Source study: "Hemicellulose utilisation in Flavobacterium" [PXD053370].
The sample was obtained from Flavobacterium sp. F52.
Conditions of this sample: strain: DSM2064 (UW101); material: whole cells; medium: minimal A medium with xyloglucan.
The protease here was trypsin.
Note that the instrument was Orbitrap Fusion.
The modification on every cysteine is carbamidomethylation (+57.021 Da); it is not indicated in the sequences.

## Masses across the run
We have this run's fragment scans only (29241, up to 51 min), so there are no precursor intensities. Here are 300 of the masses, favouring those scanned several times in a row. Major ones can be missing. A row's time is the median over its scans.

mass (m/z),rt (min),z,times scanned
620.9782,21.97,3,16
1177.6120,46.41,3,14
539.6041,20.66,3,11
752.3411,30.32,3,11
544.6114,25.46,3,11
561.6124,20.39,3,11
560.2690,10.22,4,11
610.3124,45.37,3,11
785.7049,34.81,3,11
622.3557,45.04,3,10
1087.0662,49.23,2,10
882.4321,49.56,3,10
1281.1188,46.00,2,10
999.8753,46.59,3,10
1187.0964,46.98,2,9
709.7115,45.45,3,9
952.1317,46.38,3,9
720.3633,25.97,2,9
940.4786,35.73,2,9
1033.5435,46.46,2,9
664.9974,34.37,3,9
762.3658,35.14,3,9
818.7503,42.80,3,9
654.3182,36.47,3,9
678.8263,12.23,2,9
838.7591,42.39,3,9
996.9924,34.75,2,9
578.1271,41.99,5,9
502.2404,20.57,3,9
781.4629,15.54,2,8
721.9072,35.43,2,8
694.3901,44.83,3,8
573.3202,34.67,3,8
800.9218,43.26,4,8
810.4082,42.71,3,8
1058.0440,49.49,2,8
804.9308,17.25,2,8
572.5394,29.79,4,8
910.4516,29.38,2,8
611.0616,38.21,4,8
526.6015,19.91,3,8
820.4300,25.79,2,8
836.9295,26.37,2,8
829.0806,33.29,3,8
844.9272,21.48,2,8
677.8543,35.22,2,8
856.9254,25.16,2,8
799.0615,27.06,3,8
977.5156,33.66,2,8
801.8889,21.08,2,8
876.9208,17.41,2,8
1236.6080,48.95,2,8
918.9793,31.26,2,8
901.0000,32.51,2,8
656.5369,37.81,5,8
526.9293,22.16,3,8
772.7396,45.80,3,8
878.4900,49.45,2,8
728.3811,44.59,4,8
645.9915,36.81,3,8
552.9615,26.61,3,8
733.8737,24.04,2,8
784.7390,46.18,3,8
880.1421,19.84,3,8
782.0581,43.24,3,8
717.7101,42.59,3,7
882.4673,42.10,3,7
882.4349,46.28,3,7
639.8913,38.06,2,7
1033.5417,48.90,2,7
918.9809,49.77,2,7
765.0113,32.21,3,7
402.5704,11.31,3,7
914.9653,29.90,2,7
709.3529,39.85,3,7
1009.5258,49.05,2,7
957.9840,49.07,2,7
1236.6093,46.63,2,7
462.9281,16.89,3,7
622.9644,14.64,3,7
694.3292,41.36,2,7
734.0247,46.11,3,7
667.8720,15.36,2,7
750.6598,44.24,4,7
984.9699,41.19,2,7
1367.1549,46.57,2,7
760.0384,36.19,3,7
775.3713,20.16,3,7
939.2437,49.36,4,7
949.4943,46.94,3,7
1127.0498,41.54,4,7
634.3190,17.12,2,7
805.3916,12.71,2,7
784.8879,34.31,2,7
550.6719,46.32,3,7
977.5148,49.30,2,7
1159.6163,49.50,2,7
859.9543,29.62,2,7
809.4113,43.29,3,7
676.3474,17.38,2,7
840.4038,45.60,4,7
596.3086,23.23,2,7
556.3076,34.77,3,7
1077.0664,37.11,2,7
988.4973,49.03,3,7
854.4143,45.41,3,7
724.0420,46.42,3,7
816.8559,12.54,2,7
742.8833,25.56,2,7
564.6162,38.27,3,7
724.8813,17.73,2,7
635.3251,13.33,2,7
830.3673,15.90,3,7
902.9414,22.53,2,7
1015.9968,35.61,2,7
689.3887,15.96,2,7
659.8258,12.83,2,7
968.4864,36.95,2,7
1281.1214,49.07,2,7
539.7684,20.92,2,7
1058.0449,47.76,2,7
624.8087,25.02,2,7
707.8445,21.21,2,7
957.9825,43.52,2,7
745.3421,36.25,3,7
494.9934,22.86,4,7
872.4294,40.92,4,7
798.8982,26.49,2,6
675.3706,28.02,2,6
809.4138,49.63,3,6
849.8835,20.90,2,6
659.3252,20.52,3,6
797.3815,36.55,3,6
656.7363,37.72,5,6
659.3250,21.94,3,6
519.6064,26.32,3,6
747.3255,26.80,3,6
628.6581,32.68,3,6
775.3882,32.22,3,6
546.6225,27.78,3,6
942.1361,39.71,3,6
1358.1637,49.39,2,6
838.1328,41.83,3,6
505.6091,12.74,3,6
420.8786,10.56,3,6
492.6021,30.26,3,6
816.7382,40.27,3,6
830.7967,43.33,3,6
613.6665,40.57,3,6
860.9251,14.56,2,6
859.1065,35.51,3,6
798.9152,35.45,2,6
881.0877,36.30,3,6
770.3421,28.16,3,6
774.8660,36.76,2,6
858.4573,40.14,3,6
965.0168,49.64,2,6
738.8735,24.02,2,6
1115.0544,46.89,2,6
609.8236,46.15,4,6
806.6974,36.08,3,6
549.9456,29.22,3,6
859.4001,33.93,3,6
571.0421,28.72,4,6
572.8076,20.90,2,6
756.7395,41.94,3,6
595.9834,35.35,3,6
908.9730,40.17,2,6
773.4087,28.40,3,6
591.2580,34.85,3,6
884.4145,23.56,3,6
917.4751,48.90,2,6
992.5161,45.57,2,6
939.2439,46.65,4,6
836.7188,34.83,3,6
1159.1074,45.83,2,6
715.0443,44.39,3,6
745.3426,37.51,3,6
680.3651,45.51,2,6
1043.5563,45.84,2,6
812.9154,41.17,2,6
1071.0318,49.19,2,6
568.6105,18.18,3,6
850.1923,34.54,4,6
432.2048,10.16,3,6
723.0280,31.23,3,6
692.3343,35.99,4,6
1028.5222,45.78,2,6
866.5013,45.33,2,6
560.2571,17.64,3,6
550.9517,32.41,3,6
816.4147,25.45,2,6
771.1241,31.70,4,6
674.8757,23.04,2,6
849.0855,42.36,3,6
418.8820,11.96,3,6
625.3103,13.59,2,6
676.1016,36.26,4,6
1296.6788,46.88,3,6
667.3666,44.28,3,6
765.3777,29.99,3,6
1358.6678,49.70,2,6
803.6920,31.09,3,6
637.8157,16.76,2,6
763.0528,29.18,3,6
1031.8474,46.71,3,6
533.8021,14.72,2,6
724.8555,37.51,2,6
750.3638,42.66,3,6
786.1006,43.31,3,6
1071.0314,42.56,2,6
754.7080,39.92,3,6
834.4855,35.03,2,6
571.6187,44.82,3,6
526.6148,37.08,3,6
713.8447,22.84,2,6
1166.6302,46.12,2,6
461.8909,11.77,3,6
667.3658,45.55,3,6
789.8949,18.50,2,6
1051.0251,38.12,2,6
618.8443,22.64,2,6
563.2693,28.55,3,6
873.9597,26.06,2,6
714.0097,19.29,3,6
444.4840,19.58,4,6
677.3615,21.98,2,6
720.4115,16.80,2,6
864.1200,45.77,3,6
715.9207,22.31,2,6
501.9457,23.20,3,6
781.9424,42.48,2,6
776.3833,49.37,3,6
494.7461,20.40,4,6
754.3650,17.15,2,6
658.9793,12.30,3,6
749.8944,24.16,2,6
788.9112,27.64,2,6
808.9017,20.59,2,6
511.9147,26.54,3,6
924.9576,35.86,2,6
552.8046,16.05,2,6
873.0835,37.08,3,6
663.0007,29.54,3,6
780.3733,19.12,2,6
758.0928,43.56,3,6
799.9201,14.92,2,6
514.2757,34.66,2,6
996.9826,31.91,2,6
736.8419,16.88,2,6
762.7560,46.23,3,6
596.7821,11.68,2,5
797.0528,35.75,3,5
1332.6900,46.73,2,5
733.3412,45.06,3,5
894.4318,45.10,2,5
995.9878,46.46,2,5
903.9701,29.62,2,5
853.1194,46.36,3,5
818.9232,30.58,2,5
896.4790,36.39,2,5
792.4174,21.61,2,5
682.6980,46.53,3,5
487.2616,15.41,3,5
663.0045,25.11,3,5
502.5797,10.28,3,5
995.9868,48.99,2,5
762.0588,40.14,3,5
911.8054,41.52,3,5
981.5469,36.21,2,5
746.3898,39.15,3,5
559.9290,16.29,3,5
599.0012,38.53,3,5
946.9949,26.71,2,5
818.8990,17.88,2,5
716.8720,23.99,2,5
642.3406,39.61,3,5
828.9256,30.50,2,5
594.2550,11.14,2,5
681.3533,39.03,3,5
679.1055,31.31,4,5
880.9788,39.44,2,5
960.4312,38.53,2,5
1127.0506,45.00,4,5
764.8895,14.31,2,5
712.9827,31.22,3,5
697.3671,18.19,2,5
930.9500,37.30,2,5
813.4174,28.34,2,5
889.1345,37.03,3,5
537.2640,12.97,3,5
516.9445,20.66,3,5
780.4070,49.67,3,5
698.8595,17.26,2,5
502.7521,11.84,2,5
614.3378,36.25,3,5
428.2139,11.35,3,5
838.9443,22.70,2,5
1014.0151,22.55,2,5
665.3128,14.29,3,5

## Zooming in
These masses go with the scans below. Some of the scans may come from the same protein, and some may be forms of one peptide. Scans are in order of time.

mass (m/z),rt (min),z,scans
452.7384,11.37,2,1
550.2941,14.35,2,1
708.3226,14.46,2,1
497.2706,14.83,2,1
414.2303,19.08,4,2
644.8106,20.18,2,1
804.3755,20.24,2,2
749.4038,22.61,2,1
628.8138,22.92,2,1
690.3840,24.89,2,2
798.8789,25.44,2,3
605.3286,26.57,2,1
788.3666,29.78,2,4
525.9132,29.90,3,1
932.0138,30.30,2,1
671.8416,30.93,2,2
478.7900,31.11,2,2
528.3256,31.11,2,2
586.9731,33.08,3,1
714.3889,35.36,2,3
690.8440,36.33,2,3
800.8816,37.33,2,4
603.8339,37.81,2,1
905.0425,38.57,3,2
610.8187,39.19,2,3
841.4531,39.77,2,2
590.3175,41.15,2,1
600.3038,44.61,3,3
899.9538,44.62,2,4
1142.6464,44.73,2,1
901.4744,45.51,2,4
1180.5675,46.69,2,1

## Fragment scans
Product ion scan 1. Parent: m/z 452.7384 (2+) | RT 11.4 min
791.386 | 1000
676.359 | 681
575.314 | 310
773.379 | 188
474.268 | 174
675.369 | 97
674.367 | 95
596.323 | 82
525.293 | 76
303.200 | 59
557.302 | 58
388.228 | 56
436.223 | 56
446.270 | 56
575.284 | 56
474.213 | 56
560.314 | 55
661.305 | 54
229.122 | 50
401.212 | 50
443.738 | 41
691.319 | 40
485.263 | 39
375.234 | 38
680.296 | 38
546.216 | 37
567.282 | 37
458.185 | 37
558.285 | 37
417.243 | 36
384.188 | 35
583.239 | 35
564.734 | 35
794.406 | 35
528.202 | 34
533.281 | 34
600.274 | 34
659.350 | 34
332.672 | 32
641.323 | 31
Potential peptides:
* IDTTGNGVK (0.99)
Matched peaks: b2 (229.122) | y3 (303.200) | y4 (417.243) | prec-H2O 2+ (443.738) | y5 (474.268) | y6-H2O (557.302) | y6-NH3 (558.285) | y6 (575.314) | y7 (676.359) | y8-H2O (773.379) | y8 (791.386)

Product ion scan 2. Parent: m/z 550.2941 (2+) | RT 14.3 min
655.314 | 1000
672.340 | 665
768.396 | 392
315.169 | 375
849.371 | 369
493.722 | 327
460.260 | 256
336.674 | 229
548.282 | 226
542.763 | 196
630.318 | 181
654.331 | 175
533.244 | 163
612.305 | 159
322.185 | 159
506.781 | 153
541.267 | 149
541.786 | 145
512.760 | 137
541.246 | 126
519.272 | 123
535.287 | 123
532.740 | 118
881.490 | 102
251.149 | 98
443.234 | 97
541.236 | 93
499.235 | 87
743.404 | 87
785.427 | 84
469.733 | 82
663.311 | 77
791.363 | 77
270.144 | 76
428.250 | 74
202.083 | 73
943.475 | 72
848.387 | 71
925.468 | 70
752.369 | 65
Potential peptides:
* SNILPDRER (0.99)
Matched peaks: b2 (202.083) | b3 (315.169) | y5 2+ (336.674) | b4 (428.250) | y3-NH3 (443.234) | y3 (460.260) | y8 2+ (506.781) | prec-NH3 2+ (541.786) | y5-H2O (654.331) | y5-NH3 (655.314) | y5 (672.340) | y6-NH3 (768.396) | y6 (785.427) | y7-NH3 (881.490) | b8 (925.468)
Probable co-eluting peptide: LHGQDPEFR (2+, m/z 549.77): b2 (251.149) | y2 (322.185) | y4 (548.282) | y5 (663.311) | y6 (791.363) | y7 (848.387)

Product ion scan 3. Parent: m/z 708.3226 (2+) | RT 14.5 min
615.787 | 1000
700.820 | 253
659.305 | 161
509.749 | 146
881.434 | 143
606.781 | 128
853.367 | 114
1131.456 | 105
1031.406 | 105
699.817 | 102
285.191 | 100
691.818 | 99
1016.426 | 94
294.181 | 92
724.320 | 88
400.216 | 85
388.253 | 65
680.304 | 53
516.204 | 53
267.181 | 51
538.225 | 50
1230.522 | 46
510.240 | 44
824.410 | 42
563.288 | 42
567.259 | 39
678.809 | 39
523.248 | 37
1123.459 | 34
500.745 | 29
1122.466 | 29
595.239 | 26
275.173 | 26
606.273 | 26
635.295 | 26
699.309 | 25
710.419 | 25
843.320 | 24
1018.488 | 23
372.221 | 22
Potential peptides:
* GKVDYESNNDFK (0.99)
Matched peaks: b3-H2O (267.181) | b3 (285.191) | y2 (294.181) | a4 (372.221) | b4 (400.216) | y4 (523.248) | y6 (724.320) | y7 (853.367) | y8 (1016.426) | b10 (1122.466) | y9 (1131.456) | y10 (1230.522)

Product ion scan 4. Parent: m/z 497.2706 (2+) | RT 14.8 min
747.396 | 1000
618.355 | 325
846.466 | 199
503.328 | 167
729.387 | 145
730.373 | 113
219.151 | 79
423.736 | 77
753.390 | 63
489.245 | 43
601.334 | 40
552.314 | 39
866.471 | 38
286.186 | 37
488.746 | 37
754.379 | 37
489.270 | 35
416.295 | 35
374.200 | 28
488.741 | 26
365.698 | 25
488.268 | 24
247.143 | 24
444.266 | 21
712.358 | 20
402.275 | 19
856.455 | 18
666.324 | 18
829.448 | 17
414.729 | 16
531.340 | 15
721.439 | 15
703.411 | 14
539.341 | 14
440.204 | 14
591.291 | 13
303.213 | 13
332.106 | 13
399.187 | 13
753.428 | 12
Potential peptides:
* FVEDSLKR (0.99)
Matched peaks: a2 (219.151) | b2 (247.143) | y2-NH3 (286.186) | y2 (303.213) | internal EDS (332.106) | y6 2+ (374.200) | y7-H2O 2+ (414.729) | y3 (416.295) | y7 2+ (423.736) | prec-H2O 2+ (488.268) | y4 (503.328) | y5-NH3 (601.334) | y5 (618.355) | y6-H2O (729.387) | y6-NH3 (730.373) | y6 (747.396) | y7 (846.466)

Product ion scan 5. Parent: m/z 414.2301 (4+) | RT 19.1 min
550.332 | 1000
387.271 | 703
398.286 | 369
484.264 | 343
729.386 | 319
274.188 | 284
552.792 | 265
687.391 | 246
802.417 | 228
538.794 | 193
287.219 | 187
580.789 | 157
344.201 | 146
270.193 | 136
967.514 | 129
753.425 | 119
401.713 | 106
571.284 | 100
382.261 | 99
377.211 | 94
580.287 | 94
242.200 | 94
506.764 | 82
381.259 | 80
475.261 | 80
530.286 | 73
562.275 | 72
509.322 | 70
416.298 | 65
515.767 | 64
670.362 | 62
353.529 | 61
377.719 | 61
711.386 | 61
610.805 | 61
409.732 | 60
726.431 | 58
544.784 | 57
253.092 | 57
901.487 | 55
Potential peptides:
* RIKPEEVDHYIVR (0.99)
Matched peaks: a2 (242.200) | internal DH (253.092) | b2 (270.193) | y2 (274.188) | y5 2+ (344.201) | b6 2+ (377.211) | b3-NH3 (381.259) | y3 (387.271) | b3 (398.286) | y6 2+ (401.713) | prec-H2O 4+ (409.732) | b8-H2O 2+ (475.261) | b8 2+ (484.264) | y8-H2O 2+ (506.764) | y8 2+ (515.767) | y4 (550.332) | b9 2+ (552.792) | y9-H2O 2+ (571.284) | y9 2+ (580.287) | y5-NH3 (670.362) | y5 (687.391) | b6 (753.425) | y6 (802.417) | y7 (901.487) | b8 (967.514)

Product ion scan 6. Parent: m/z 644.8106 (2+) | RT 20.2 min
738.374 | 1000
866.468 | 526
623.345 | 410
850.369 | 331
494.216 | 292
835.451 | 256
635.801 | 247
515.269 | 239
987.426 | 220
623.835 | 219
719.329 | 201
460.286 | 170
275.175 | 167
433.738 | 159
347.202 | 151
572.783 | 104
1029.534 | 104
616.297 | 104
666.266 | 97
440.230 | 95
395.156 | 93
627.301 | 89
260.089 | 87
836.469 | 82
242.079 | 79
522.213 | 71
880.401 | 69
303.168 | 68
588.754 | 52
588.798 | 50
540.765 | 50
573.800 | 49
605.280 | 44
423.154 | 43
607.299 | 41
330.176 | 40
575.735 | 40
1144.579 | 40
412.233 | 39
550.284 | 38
Potential peptides:
* GSDYKDYITAR (0.99)
Matched peaks: b3-H2O (242.079) | b3 (260.089) | y5-H2O 2+ (303.168) | y3-NH3 (330.176) | y3 (347.202) | y7 2+ (433.738) | y4 (460.286) | y8 2+ (515.269) | internal DYKD (522.213) | y9 2+ (572.783) | y10-H2O 2+ (607.299) | y10 2+ (616.297) | y5 (623.345) | prec-H2O 2+ (635.801) | b6 (666.266) | y6 (738.374) | y7 (866.468) | y8 (1029.534)

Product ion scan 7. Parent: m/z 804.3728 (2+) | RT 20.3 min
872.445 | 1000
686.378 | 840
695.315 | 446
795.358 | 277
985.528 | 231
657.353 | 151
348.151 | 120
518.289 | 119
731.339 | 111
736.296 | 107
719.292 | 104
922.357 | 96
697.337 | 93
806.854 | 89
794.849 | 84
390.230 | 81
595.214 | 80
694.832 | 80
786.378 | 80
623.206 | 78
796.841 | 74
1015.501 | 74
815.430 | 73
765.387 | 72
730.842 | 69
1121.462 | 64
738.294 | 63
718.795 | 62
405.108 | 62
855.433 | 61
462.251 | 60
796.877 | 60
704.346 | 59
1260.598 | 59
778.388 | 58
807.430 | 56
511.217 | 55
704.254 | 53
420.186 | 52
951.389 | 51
Potential peptides:
* FAEN(deam)CIGEPAQTAAK (0.99)
Matched peaks: b3 (348.151) | y4 (390.230) | internal EN(deam)C (405.108) | y5 (518.289) | a5 (595.214) | b5 (623.206) | y7 (686.378) | y13 2+ (695.315) | y14 2+ (730.842) | y14 2+ isotope (731.339) | b6 (736.296) | prec-H2O 2+ (795.358) | y8 (815.430) | y9-NH3 (855.433) | y9 (872.445) | b8 (922.357) | y10 (985.528) | y12 (1260.598)

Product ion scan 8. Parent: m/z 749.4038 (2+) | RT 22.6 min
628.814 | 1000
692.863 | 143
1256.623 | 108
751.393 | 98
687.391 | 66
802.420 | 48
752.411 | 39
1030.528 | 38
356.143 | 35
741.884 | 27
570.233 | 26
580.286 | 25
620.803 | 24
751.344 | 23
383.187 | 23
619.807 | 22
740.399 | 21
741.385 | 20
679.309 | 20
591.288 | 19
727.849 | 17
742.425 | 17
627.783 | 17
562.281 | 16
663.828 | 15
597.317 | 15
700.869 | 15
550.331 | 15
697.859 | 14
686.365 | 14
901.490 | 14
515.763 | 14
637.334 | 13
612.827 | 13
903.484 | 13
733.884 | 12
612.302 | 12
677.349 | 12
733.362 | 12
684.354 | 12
Against scan 5, the neutral mass is about 156.10 Da lighter. Recurring here: that scan's y4, y5, y6, y7, y8 2+ and y9 2+. Shifted by that mass: that scan's b6 to 597.317 (b5 here).
Potential peptides:
* IKPEEVDHYIVR (0.99)
Matched peaks: internal PEE (356.143) | y8 2+ (515.763) | y4 (550.331) | y9 2+ (580.286) | b5 (597.317) | y10-H2O 2+ (619.807) | y10 2+ (628.814) | y11-NH3 2+ (684.354) | y5 (687.391) | y11 2+ (692.863) | prec-H2O 2+ (740.399) | y6 (802.420) | y7 (901.490) | y8 (1030.528) | y10 (1256.623)

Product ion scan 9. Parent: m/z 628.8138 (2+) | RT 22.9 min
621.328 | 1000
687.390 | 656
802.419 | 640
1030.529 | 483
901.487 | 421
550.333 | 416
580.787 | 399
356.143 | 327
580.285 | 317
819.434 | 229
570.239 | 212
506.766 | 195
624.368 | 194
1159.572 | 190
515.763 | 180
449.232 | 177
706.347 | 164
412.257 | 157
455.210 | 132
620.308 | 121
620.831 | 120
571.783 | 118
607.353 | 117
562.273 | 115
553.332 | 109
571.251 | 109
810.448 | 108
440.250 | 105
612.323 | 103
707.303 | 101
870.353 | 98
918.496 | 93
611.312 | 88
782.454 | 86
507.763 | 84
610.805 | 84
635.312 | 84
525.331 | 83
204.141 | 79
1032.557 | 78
Against scan 8, this peptide measures about 241.18 Da lighter. Recurring here: scan 8's y4, y5, y6, y7, y8, y8 2+ and y9 2+. Shifted by that mass: that scan's b5 to 356.143 (b3 here).
Potential peptides:
* PEEVDHYIVR (0.99)
Matched peaks: b3 (356.143) | b4 (455.210) | y8-H2O 2+ (506.766) | y8 2+ (515.763) | y4 (550.333) | b5 (570.239) | y9-NH3 2+ (571.783) | y9 2+ (580.285) | y9 2+ isotope (580.787) | prec-NH3 2+ (620.308) | y5 (687.390) | b6 (707.303) | y6 (802.419) | b7 (870.353) | y7 (901.487) | y8 (1030.529) | y9 (1159.572)

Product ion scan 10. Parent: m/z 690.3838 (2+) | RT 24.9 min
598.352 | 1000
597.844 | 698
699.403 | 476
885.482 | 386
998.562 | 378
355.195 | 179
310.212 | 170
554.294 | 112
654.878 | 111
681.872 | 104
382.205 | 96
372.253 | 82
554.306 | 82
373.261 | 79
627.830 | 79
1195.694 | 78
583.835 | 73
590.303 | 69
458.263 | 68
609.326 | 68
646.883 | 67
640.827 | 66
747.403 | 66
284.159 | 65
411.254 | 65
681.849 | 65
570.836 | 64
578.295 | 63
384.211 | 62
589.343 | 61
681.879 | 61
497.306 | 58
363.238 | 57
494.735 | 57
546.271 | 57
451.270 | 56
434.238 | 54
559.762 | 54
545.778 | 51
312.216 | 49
Potential peptides:
* ANPVLWTPEKPK (0.99)
Matched peaks: internal PVL (310.212) | internal PEK (355.195) | b4 (382.205) | y7-H2O 2+ (434.238) | y10-NH3 2+ (589.343) | y10 2+ (597.844) | y5 (598.352) | y11 2+ (654.878) | prec-NH3 2+ (681.872) | y6 (699.403) | y7 (885.482) | y8 (998.562)

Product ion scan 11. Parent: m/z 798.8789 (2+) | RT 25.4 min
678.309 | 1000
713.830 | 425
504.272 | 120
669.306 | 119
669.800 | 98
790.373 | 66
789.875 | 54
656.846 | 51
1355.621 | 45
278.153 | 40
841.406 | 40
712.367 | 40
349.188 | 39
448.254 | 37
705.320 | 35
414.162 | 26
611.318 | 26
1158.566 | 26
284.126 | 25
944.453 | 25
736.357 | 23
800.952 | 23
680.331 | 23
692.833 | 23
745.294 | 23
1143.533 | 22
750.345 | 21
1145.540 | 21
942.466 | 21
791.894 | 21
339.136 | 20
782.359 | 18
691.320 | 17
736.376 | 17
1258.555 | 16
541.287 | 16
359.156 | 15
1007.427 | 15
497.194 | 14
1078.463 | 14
Potential peptides:
* GIAPDSNTETYVAMK (0.99)
Matched peaks: y2 (278.153) | internal APD (284.126) | y3 (349.188) | internal PDSN (414.162) | y4 (448.254) | y5 (611.318) | y12-H2O 2+ (669.306) | y12-NH3 2+ (669.800) | y12 2+ (678.309) | y13-NH3 2+ (705.320) | y6 (712.367) | y13 2+ (713.830) | prec-H2O 2+ (789.875) | prec-NH3 2+ (790.373) | y7 (841.406) | y8 (942.466) | y10 (1143.533) | y11 (1258.555) | y12 (1355.621)

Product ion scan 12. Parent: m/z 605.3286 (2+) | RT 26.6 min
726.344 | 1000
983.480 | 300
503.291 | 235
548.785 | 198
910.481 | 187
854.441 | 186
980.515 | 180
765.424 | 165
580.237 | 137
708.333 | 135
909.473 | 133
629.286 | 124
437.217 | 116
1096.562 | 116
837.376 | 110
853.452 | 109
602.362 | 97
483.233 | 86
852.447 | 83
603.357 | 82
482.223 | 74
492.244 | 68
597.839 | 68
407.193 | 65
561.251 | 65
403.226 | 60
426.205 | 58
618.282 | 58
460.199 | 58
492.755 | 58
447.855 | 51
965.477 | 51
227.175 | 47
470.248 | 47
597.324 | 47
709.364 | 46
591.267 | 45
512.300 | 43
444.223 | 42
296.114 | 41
Potential peptides:
* IIEKPFGYDK (0.99)
Matched peaks: b2 (227.175) | y3-H2O (407.193) | y4 (482.223) | y8-H2O 2+ (483.233) | y8 2+ (492.244) | y9 2+ (548.785) | internal PFGYD (580.237) | y5 (629.286) | y6-H2O (708.333) | y6 (726.344) | y7 (854.441) | y8-H2O (965.477) | y8 (983.480) | y9 (1096.562)

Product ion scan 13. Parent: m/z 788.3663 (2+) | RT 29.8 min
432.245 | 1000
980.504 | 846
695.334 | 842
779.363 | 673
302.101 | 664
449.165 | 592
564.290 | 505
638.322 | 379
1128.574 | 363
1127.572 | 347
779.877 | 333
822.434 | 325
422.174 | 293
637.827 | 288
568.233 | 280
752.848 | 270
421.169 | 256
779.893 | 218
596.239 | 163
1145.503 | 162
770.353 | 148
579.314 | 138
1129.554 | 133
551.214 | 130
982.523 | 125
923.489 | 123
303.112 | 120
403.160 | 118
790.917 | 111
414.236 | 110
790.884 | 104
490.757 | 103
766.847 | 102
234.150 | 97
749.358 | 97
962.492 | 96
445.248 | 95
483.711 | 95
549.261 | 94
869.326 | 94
Potential peptides:
* ADDFFGTDKFPTSK (0.99)
Matched peaks: b3 (302.101) | y4-H2O (414.236) | a4 (421.169) | y4 (432.245) | b4 (449.165) | y9 2+ (490.757) | y10 2+ (564.290) | y5 (579.314) | b5 (596.239) | y11 2+ (637.827) | y12 2+ (695.334) | y13 2+ (752.848) | prec-H2O 2+ (779.363) | y7 (822.434) | b8 (869.326) | y8 (923.489) | y9-H2O (962.492) | y9 (980.504) | y10 (1127.572) | y10 isotope (1128.574)

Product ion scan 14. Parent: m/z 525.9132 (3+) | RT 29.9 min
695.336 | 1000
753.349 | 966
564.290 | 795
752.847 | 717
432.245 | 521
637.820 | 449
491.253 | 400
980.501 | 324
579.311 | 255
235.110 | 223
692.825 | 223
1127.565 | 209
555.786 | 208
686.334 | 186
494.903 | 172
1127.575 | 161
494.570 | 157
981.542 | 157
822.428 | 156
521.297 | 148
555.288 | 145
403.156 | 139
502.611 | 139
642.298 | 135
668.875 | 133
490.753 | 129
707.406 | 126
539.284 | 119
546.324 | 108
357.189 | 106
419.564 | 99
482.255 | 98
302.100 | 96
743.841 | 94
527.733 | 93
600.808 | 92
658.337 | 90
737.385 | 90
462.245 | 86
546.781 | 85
Same neutral mass as scan 13, in a different charge state and at about the same time. Shared peaks include scan 13's y7, y9, y9 2+, y10, y10 2+, y11 2+, y12 2+ and y13 2+.
Potential peptides:
* ADDFFGTDKFPTSK (0.99)
Matched peaks: b3 (302.100) | y4 (432.245) | y8 2+ (462.245) | y9 2+ (490.753) | y10-H2O 2+ (555.288) | y10-NH3 2+ (555.786) | y10 2+ (564.290) | y5 (579.311) | y11 2+ (637.820) | y12-H2O 2+ (686.334) | y12 2+ (695.336) | y6 (707.406) | y13-H2O 2+ (743.841) | y13 2+ (752.847) | y13 2+ isotope (753.349) | y7 (822.428) | y9 (980.501) | y10 (1127.575)

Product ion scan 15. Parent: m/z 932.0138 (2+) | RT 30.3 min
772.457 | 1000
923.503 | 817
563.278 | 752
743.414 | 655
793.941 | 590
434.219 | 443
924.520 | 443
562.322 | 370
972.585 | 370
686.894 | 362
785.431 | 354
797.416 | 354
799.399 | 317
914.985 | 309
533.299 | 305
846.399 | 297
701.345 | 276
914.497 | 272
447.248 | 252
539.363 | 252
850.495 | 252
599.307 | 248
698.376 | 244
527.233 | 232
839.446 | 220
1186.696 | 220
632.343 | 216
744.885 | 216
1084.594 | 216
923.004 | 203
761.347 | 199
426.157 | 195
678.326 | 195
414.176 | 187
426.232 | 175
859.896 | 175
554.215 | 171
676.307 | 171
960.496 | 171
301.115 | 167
Potential peptides:
* YLTNANTISIPLKTDAK (0.99)
Matched peaks: y4 (434.219) | y5 (562.322) | b5 (563.278) | y14 2+ (743.414) | b7-NH3 (761.347) | y7 (772.457) | y15-NH3 2+ (785.431) | y15 2+ (793.941) | y16 2+ (850.495) | prec-H2O 2+ (923.004) | prec-NH3 2+ (923.503) | b9-H2O (960.496) | y9 (972.585) | y11 (1186.696)

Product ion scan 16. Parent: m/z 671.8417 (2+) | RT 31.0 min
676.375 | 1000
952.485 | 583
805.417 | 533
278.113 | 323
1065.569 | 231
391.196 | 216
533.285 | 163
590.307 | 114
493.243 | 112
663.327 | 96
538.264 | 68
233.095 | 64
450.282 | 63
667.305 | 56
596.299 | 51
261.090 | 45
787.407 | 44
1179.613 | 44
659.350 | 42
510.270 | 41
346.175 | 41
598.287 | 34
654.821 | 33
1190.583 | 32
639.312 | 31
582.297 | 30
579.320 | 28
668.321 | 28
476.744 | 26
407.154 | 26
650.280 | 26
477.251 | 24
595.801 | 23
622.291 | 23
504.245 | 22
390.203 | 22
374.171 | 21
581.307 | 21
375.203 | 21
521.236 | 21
Potential peptides:
* YNLFEPEFKR (0.99)
Matched peaks: b2-NH3 (261.090) | b2 (278.113) | b3-NH3 (374.171) | internal NLF (375.203) | internal LFE (390.203) | b3 (391.196) | y3 (450.282) | y7 2+ (476.744) | internal NLFE (504.245) | a4 (510.270) | b4-NH3 (521.236) | y8 2+ (533.285) | b4 (538.264) | y4 (579.320) | y9-H2O 2+ (581.307) | y9 2+ (590.307) | a5 (639.312) | b5-NH3 (650.280) | y5-NH3 (659.350) | prec-NH3 2+ (663.327) | b5 (667.305) | y5 (676.375) | y6-H2O (787.407) | y6 (805.417) | y7 (952.485) | y8 (1065.569) | y9 (1179.613)

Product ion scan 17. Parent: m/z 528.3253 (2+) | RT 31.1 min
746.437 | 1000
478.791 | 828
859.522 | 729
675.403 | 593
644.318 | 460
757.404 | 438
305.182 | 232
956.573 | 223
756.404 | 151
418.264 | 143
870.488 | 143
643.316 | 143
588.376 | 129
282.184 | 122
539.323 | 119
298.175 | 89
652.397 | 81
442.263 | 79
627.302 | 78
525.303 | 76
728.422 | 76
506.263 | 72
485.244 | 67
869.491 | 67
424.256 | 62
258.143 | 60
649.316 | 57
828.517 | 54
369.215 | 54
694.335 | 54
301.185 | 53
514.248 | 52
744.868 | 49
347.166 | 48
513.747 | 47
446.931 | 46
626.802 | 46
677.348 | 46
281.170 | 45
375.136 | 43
Potential peptides:
* VPLASGLLTGK (0.99)
Matched peaks: internal SGL (258.143) | y3 (305.182) | internal PLAS (369.215) | y4 (418.264) | y10 2+ (478.791) | b6 (525.303) | y6 (588.376) | y7 (675.403) | y8-H2O (728.422) | y8 (746.437) | y9 (859.522) | y10 (956.573)
Probable co-eluting peptide: SPIIGTFYR (2+, m/z 527.29): b3 (298.175) | y5 (643.316) | y6 (756.404) | y7 (869.491)

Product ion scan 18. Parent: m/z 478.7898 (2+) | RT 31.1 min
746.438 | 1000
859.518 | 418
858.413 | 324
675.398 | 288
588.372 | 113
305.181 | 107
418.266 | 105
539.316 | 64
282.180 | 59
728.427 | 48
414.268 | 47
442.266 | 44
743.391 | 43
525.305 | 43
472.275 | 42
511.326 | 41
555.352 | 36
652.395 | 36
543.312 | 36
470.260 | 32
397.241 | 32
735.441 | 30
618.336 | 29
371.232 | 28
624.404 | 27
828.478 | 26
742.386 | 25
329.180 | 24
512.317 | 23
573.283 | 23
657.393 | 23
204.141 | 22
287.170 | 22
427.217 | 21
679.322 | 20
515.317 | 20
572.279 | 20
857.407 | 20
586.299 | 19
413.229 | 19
Compared with scan 17, this peptide measures about 99.07 Da lighter. Shared peaks include scan 17's y3, y4, y6, y7, y8 and y9.
Potential peptides:
* PLASGLLTGK (0.99)
Matched peaks: b3 (282.180) | y3-H2O (287.170) | y3 (305.181) | internal LASG (329.180) | y4 (418.266) | b6 (539.316) | y6 (588.372) | a7 (624.404) | b7 (652.395) | y7-H2O (657.393) | y7 (675.398) | y8-H2O (728.427) | b8-H2O (735.441) | y8 (746.438) | y9 (859.518)

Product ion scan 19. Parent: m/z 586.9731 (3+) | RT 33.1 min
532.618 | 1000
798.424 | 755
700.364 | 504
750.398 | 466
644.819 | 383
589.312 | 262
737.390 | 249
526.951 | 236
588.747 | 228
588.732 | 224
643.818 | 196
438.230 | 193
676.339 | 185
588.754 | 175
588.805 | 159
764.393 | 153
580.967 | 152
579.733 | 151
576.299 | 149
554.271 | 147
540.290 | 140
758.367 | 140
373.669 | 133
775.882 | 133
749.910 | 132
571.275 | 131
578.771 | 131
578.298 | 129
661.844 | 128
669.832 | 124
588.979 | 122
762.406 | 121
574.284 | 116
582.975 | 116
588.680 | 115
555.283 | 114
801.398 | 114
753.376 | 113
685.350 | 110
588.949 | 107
Potential peptides:
* YPVLHQHFTGWFVK (0.90)
Matched peaks: b7 2+ (438.230) | y13 3+ (532.618) | prec-H2O 3+ (580.967) | y10 2+ (643.818) | y11 2+ (700.364) | y6 (737.390) | y12 2+ (749.910) | y13 2+ (798.424)

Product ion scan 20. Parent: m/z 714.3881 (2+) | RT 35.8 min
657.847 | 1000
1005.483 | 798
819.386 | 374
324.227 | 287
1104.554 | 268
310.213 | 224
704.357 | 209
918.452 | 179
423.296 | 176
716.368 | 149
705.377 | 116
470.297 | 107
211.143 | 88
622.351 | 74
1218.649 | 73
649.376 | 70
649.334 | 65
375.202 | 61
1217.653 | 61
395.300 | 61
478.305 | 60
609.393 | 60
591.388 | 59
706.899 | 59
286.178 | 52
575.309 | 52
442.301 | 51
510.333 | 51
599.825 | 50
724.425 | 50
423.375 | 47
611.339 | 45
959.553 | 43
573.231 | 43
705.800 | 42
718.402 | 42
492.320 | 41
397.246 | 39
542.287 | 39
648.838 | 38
Potential peptides:
* LPLVSVDESLAER (0.99)
Matched peaks: b2 (211.143) | internal VSV (286.178) | internal PLV (310.213) | b3 (324.227) | y3 (375.202) | a4 (395.300) | internal PLVS (397.246) | b4 (423.296) | b5-H2O (492.320) | b5 (510.333) | y5 (575.309) | b6-H2O (591.388) | b6 (609.393) | internal PLVSVD (611.339) | y12-H2O 2+ (648.838) | y12-NH3 2+ (649.334) | y12 2+ (657.847) | y6 (704.357) | prec-H2O 2+ (705.377) | b7 (724.425) | y7 (819.386) | y8 (918.452) | y9 (1005.483) | y10 (1104.554) | y11 (1217.653) | y11 isotope (1218.649)

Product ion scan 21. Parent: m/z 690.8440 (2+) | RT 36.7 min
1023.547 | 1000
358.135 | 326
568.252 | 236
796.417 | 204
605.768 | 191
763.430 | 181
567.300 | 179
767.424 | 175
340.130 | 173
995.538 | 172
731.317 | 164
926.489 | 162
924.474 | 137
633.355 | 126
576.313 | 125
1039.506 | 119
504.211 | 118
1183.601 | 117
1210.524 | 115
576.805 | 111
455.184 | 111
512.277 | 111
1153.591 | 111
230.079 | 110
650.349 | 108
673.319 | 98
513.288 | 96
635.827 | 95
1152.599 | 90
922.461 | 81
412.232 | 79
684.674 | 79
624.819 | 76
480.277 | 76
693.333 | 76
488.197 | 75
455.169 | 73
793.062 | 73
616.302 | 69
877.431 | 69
Potential peptides:
* NDQPYINEFLK (0.99)
Matched peaks: b2 (230.079) | b3-H2O (340.130) | b3 (358.135) | b4 (455.184) | y8 2+ (512.277) | y9-H2O 2+ (567.300) | y9 2+ (576.313) | y10-H2O 2+ (624.819) | y5 (650.349) | y6 (763.430) | y7 (926.489) | y8 (1023.547)

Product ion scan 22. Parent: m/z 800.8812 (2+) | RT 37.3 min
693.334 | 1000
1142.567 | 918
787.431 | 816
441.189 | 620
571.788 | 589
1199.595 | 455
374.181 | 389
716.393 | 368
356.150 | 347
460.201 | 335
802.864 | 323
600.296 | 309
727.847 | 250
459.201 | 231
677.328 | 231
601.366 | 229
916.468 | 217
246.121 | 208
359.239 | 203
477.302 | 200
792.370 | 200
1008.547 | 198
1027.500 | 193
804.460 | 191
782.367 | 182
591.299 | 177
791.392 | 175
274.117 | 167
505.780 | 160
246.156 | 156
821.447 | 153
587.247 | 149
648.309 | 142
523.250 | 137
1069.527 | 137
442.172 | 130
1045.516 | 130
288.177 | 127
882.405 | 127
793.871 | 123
Potential peptides:
* AGSWGPEEADELLAR (0.99)
Matched peaks: internal SW-CO (246.121) | y2 (246.156) | internal SW (274.117) | y3 (359.239) | b5-H2O (441.189) | b5 (459.201) | y10 2+ (571.788) | y11-H2O 2+ (591.299) | y11 2+ (600.296) | y5 (601.366) | y12 2+ (693.334) | y6 (716.393) | y13-H2O 2+ (727.847) | y7 (787.431) | prec-NH3 2+ (792.370) | y8 (916.468) | y9-H2O (1027.500) | y9 (1045.516) | y10 (1142.567) | y11 (1199.595)

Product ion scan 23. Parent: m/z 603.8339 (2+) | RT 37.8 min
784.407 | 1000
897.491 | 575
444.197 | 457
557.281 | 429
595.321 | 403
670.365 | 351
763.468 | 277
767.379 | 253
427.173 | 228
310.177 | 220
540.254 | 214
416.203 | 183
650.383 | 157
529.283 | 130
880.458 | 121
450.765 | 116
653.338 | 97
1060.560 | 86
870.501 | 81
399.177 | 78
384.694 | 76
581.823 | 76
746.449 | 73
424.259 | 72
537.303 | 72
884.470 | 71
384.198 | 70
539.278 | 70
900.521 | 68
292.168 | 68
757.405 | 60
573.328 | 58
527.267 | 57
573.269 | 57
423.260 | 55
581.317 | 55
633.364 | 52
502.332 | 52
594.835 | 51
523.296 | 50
Potential peptides:
* QLDSLLNIYK (0.90)
Matched peaks: y2 (310.177) | y3 (423.260) | b4-NH3 (427.173) | y4 (537.303) | b5-H2O (539.278) | b5-NH3 (540.254) | b5 (557.281) | prec-H2O 2+ (594.835) | prec-NH3 2+ (595.321) | y5-NH3 (633.364) | y5 (650.383) | b6-NH3 (653.338) | b6 (670.365) | y6-NH3 (746.449) | y6 (763.468) | b7-NH3 (767.379) | b7 (784.407) | b8-NH3 (880.458) | b8 (897.491) | b9 (1060.560)

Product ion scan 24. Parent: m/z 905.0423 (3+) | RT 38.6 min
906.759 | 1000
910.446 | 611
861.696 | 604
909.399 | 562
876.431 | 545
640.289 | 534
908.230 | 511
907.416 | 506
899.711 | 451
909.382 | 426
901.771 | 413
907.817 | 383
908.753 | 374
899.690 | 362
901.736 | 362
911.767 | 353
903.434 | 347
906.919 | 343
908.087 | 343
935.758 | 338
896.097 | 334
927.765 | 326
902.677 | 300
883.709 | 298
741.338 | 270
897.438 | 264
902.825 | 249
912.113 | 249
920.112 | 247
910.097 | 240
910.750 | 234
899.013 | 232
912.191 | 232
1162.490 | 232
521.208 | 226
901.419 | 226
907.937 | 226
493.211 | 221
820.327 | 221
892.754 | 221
Potential peptides: no confident match

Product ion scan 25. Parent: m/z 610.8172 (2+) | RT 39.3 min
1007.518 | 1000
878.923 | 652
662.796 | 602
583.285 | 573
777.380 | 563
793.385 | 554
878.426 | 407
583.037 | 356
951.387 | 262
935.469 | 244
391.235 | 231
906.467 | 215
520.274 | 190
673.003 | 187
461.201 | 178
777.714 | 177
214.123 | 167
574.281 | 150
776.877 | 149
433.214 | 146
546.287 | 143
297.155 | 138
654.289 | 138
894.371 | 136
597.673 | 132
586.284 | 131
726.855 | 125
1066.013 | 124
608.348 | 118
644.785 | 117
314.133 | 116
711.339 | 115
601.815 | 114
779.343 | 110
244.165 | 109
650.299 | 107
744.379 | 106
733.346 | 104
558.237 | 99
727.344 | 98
Potential peptides:
* NVTLSWEFPK (0.99)
Matched peaks: y2 (244.165) | b3-H2O (297.155) | y3 (391.235) | y4 (520.274) | prec-H2O 2+ (601.815) | y6 (793.385) | y7 (906.467) | y8 (1007.518)

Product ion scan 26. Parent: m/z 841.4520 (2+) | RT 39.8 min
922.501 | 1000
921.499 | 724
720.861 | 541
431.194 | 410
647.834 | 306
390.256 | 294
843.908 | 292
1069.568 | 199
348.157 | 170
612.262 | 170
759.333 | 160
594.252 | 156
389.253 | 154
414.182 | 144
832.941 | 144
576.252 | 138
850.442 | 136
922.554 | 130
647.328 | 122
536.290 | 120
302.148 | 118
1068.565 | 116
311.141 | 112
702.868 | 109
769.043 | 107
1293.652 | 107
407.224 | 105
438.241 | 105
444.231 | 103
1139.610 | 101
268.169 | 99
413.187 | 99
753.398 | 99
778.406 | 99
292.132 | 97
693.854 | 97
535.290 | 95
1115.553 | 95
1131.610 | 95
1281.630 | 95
Potential peptides:
* KLFPAFQNLYLDGR (0.60)
* other (0.40)
Matched peaks: b3 (389.253) | y11 2+ (647.328) | y12 2+ (720.861) | prec-NH3 2+ (832.941) | y7 (850.442) | y11 (1293.652)
Probable co-eluting peptide: EFATYFPTATLQYK (2+, m/z 840.42): b5 (612.262) | b6 (759.333) | y8 (921.499) | y9 (1068.565)

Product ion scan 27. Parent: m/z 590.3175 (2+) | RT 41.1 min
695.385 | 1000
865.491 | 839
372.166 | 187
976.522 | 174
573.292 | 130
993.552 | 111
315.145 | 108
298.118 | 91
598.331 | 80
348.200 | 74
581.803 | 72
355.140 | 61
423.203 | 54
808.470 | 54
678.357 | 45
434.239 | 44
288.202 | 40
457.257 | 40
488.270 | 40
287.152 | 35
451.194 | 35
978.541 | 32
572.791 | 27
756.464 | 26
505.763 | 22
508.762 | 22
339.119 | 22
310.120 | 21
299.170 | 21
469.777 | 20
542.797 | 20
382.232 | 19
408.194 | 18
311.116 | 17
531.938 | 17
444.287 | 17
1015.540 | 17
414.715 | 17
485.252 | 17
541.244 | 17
Potential peptides:
* WQGIPFYLR (0.99)
Matched peaks: a2 (287.152) | y2 (288.202) | b2-NH3 (298.118) | internal QGI (299.170) | b2 (315.145) | y5 2+ (348.200) | b3-NH3 (355.140) | b3 (372.166) | internal PFY (408.194) | y3-NH3 (434.239) | a4 (457.257) | b4 (485.252) | prec-NH3 2+ (581.803) | y4 (598.331) | y5-NH3 (678.357) | y5 (695.385) | y6 (808.470) | y7 (865.491) | y8-NH3 (976.522) | y8 (993.552)

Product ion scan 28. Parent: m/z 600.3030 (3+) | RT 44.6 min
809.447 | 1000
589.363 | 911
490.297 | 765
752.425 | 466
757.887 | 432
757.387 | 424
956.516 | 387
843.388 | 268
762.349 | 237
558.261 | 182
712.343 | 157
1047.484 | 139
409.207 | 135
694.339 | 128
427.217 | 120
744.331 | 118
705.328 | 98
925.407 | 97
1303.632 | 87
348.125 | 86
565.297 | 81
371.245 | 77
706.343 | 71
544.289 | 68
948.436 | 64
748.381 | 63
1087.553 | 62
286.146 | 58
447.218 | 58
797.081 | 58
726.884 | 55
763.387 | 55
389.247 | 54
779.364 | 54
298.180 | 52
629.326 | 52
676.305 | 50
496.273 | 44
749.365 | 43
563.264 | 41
Potential peptides:
* ADVPLSEMFGYVTTLR (0.99)
Matched peaks: y3 (389.247) | internal PLSE (427.217) | y4 (490.297) | b5 (496.273) | y9 2+ (544.289) | b6-H2O (565.297) | y5 (589.363) | b7-H2O (694.339) | internal PLSEMF (705.328) | b7 (712.343) | y13-H2O 2+ (748.381) | y6 (752.425) | y13 2+ (757.387) | y13 2+ isotope (757.887) | y7 (809.447) | b8 (843.388) | y8 (956.516) | b10 (1047.484) | y9 (1087.553) | y11 (1303.632)

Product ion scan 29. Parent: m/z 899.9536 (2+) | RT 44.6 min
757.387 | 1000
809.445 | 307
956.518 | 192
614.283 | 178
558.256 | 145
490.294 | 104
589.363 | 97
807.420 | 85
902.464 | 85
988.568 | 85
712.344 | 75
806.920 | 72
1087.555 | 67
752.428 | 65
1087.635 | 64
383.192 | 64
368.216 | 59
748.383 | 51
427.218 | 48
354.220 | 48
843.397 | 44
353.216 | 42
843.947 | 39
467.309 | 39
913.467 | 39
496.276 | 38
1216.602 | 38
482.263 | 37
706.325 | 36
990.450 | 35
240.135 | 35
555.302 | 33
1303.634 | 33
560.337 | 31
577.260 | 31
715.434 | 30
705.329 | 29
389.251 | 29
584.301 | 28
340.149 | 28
Same neutral mass as scan 28, in a different charge state and at about the same time. The peaks in common include scan 28's y4, y5, y6, y7, y8, y9, y11 and y13 2+.
Potential peptides:
* ADVPLSEMFGYVTTLR (0.99)
Matched peaks: b4 (383.192) | y3 (389.251) | internal PLSE (427.218) | y4 (490.294) | b5 (496.276) | internal PLSEM (558.256) | y5 (589.363) | internal PLSEMF (705.329) | b7 (712.344) | y13-H2O 2+ (748.383) | y6 (752.428) | y13 2+ (757.387) | y14 2+ (806.920) | y14 2+ isotope (807.420) | y7 (809.445) | b8 (843.397) | y8 (956.518) | b9 (990.450) | y9 (1087.555) | y10 (1216.602) | y11 (1303.634)

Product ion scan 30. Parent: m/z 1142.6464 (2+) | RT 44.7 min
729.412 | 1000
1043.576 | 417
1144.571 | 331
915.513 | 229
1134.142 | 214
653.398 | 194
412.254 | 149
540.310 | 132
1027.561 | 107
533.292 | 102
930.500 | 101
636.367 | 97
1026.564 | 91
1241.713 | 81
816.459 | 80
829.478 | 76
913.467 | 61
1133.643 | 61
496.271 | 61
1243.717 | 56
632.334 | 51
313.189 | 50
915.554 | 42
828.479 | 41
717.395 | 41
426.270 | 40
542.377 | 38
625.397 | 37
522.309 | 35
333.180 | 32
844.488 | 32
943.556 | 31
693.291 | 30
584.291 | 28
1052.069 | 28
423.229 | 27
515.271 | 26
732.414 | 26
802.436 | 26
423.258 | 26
Potential peptides:
* QALVQIYNIVVGASVPVSLDAK (0.99)
Matched peaks: b3 (313.189) | y3 (333.180) | b4 (412.254) | internal NIVV (426.270) | b5-H2O (522.309) | y5 (533.292) | b5 (540.310) | a6 (625.397) | b6-NH3 (636.367) | b6 (653.398) | y7 (729.412) | b7 (816.459) | y8 (828.479) | b8-NH3 (913.467) | y9 (915.513) | b8 (930.500) | b9-NH3 (1026.564) | b9-NH3 isotope (1027.561) | b9 (1043.576) | prec-H2O 2+ (1133.643) | prec-NH3 2+ (1134.142) | b11 (1241.713)

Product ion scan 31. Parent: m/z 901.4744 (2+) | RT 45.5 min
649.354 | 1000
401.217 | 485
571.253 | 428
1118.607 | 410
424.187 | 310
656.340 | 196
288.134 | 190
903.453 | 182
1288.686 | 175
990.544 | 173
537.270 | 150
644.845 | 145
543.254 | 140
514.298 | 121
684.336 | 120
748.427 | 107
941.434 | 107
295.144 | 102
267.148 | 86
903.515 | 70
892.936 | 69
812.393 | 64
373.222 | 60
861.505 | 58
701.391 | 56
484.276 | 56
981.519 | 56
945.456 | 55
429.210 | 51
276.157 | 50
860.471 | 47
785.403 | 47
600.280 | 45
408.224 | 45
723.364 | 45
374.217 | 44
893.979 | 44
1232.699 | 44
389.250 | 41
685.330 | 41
Potential peptides:
* FFEFIGAELVPYIEK (0.99)
Matched peaks: a2 (267.148) | y2 (276.157) | b2 (295.144) | b3 (424.187) | internal FEFI (537.270) | b4 (571.253) | y5 (649.354) | a5 (656.340) | b5 (684.336) | y6 (748.427) | b7 (812.393) | y7 (861.505) | b8 (941.434) | y8 (990.544) | y10 (1118.607)

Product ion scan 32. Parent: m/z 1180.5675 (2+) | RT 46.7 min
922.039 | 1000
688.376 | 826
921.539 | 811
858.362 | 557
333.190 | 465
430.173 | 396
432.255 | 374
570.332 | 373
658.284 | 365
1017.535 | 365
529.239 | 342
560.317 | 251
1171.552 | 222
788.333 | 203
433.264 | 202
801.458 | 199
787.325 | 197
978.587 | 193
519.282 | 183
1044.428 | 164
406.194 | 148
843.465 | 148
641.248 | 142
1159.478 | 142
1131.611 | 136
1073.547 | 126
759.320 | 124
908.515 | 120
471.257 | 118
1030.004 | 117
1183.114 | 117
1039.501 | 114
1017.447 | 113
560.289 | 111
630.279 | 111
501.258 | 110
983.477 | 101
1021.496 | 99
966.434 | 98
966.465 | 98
Potential peptides:
* WDQVEEAWDAIDTIQQVWK (0.90)
Matched peaks: y2 (333.190) | b3 (430.173) | y3 (432.255) | internal TIQQ (471.257) | b4 (529.239) | y4 (560.317) | b5-NH3 (641.248) | b5 (658.284) | y5 (688.376) | b6 (787.325) | y6 (801.458) | b7 (858.362) | y8 (1017.535) | y17-NH3 2+ (1021.496) | y17 2+ (1030.004) | b8 (1044.428) | b9 (1159.478) | prec-H2O 2+ (1171.552)

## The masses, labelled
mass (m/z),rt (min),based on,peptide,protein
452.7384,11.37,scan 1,IDTTGNGVK,-
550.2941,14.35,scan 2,SNILPDRER,arginine deiminase (A0AAC9D4N2)
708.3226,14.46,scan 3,GKVDYESNNDFK,Cytochrome c-type biogenesis protein CcsB (A0ABY0LMU4)
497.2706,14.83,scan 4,FVEDSLKR,Aldo/keto reductase (A0A444VTR6)
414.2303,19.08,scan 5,RIKPEEVDHYIVR,zwf
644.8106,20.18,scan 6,GSDYKDYITAR,arginine deiminase (A0AAC9D4N2)
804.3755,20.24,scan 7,FAEN(deam)CIGEPAQTAAK,-
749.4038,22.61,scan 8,IKPEEVDHYIVR,zwf
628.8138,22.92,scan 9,PEEVDHYIVR,zwf
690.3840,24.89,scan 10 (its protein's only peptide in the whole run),ANPVLWTPEKPK,Beta-glucuronidase (A0ABY0M0K4) (rests on one peptide)
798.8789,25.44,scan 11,GIAPDSNTETYVAMK,zwf
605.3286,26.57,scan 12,IIEKPFGYDK,zwf
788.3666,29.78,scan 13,ADDFFGTDKFPTSK,Lipid-binding protein (A0A444W4E3)
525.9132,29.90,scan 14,ADDFFGTDKFPTSK,Lipid-binding protein (A0A444W4E3)
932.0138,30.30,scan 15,YLTNANTISIPLKTDAK,-
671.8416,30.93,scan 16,YNLFEPEFKR,-
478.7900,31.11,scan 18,PLASGLLTGK,Aldo/keto reductase (A0A444VTR6)
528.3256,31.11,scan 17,VPLASGLLTGK,Aldo/keto reductase (A0A444VTR6)
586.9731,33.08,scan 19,YPVLHQHFTGWFVK,-
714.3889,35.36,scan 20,LPLVSVDESLAER,-
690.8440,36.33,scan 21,NDQPYINEFLK,-
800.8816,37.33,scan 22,AGSWGPEEADELLAR,zwf
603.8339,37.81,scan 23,QLDSLLNIYK,a variant or close relative of Cytochrome c-type biogenesis protein CcsB (A0ABY0LMU4)
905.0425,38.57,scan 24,unknown,-
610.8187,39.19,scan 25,NVTLSWEFPK,-
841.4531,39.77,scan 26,KLFPAFQNLYLDGR (uncertain),"zwf, if the peptide is right"
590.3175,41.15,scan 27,WQGIPFYLR,zwf
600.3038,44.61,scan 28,ADVPLSEMFGYVTTLR,-
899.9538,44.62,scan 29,ADVPLSEMFGYVTTLR,-
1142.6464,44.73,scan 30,QALVQIYNIVVGASVPVSLDAK,-
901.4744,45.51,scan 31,FFEFIGAELVPYIEK,-
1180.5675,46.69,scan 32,WDQVEEAWDAIDTIQQVWK,zwf

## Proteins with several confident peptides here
- Scans 2 and 6: 2 peptides of arginine deiminase (arcA_2, A0AAC9D4N2, Flavobacterium anhuiense). These scans cover residues 110-118 and 163-173 of its 315 residues.
- Scans 3 and 23: 2 peptides of Cytochrome c-type biogenesis protein CcsB (SAMN02927916_1943, A0ABY0LMU4, Flavobacterium anhuiense) or of its close relatives.
- Scans 4, 17 and 18: 3 peptides of Aldo/keto reductase (NU08_3955, A0A444VTR6, Flavobacterium anhuiense). These scans cover residues 103-110 and 202-212 of its 328 residues.
- Scans 5, 8, 9, 11, 12, 22, 27 and 32: 8 peptides of Glucose-6-phosphate 1-dehydrogenase (zwf, A0A444VZI0, Flavobacterium anhuiense). These scans cover residues 153-162, 282-294, 315-329, 337-345, 444-462 and 474-488 of its 509 residues. Scan 26 may belong here too.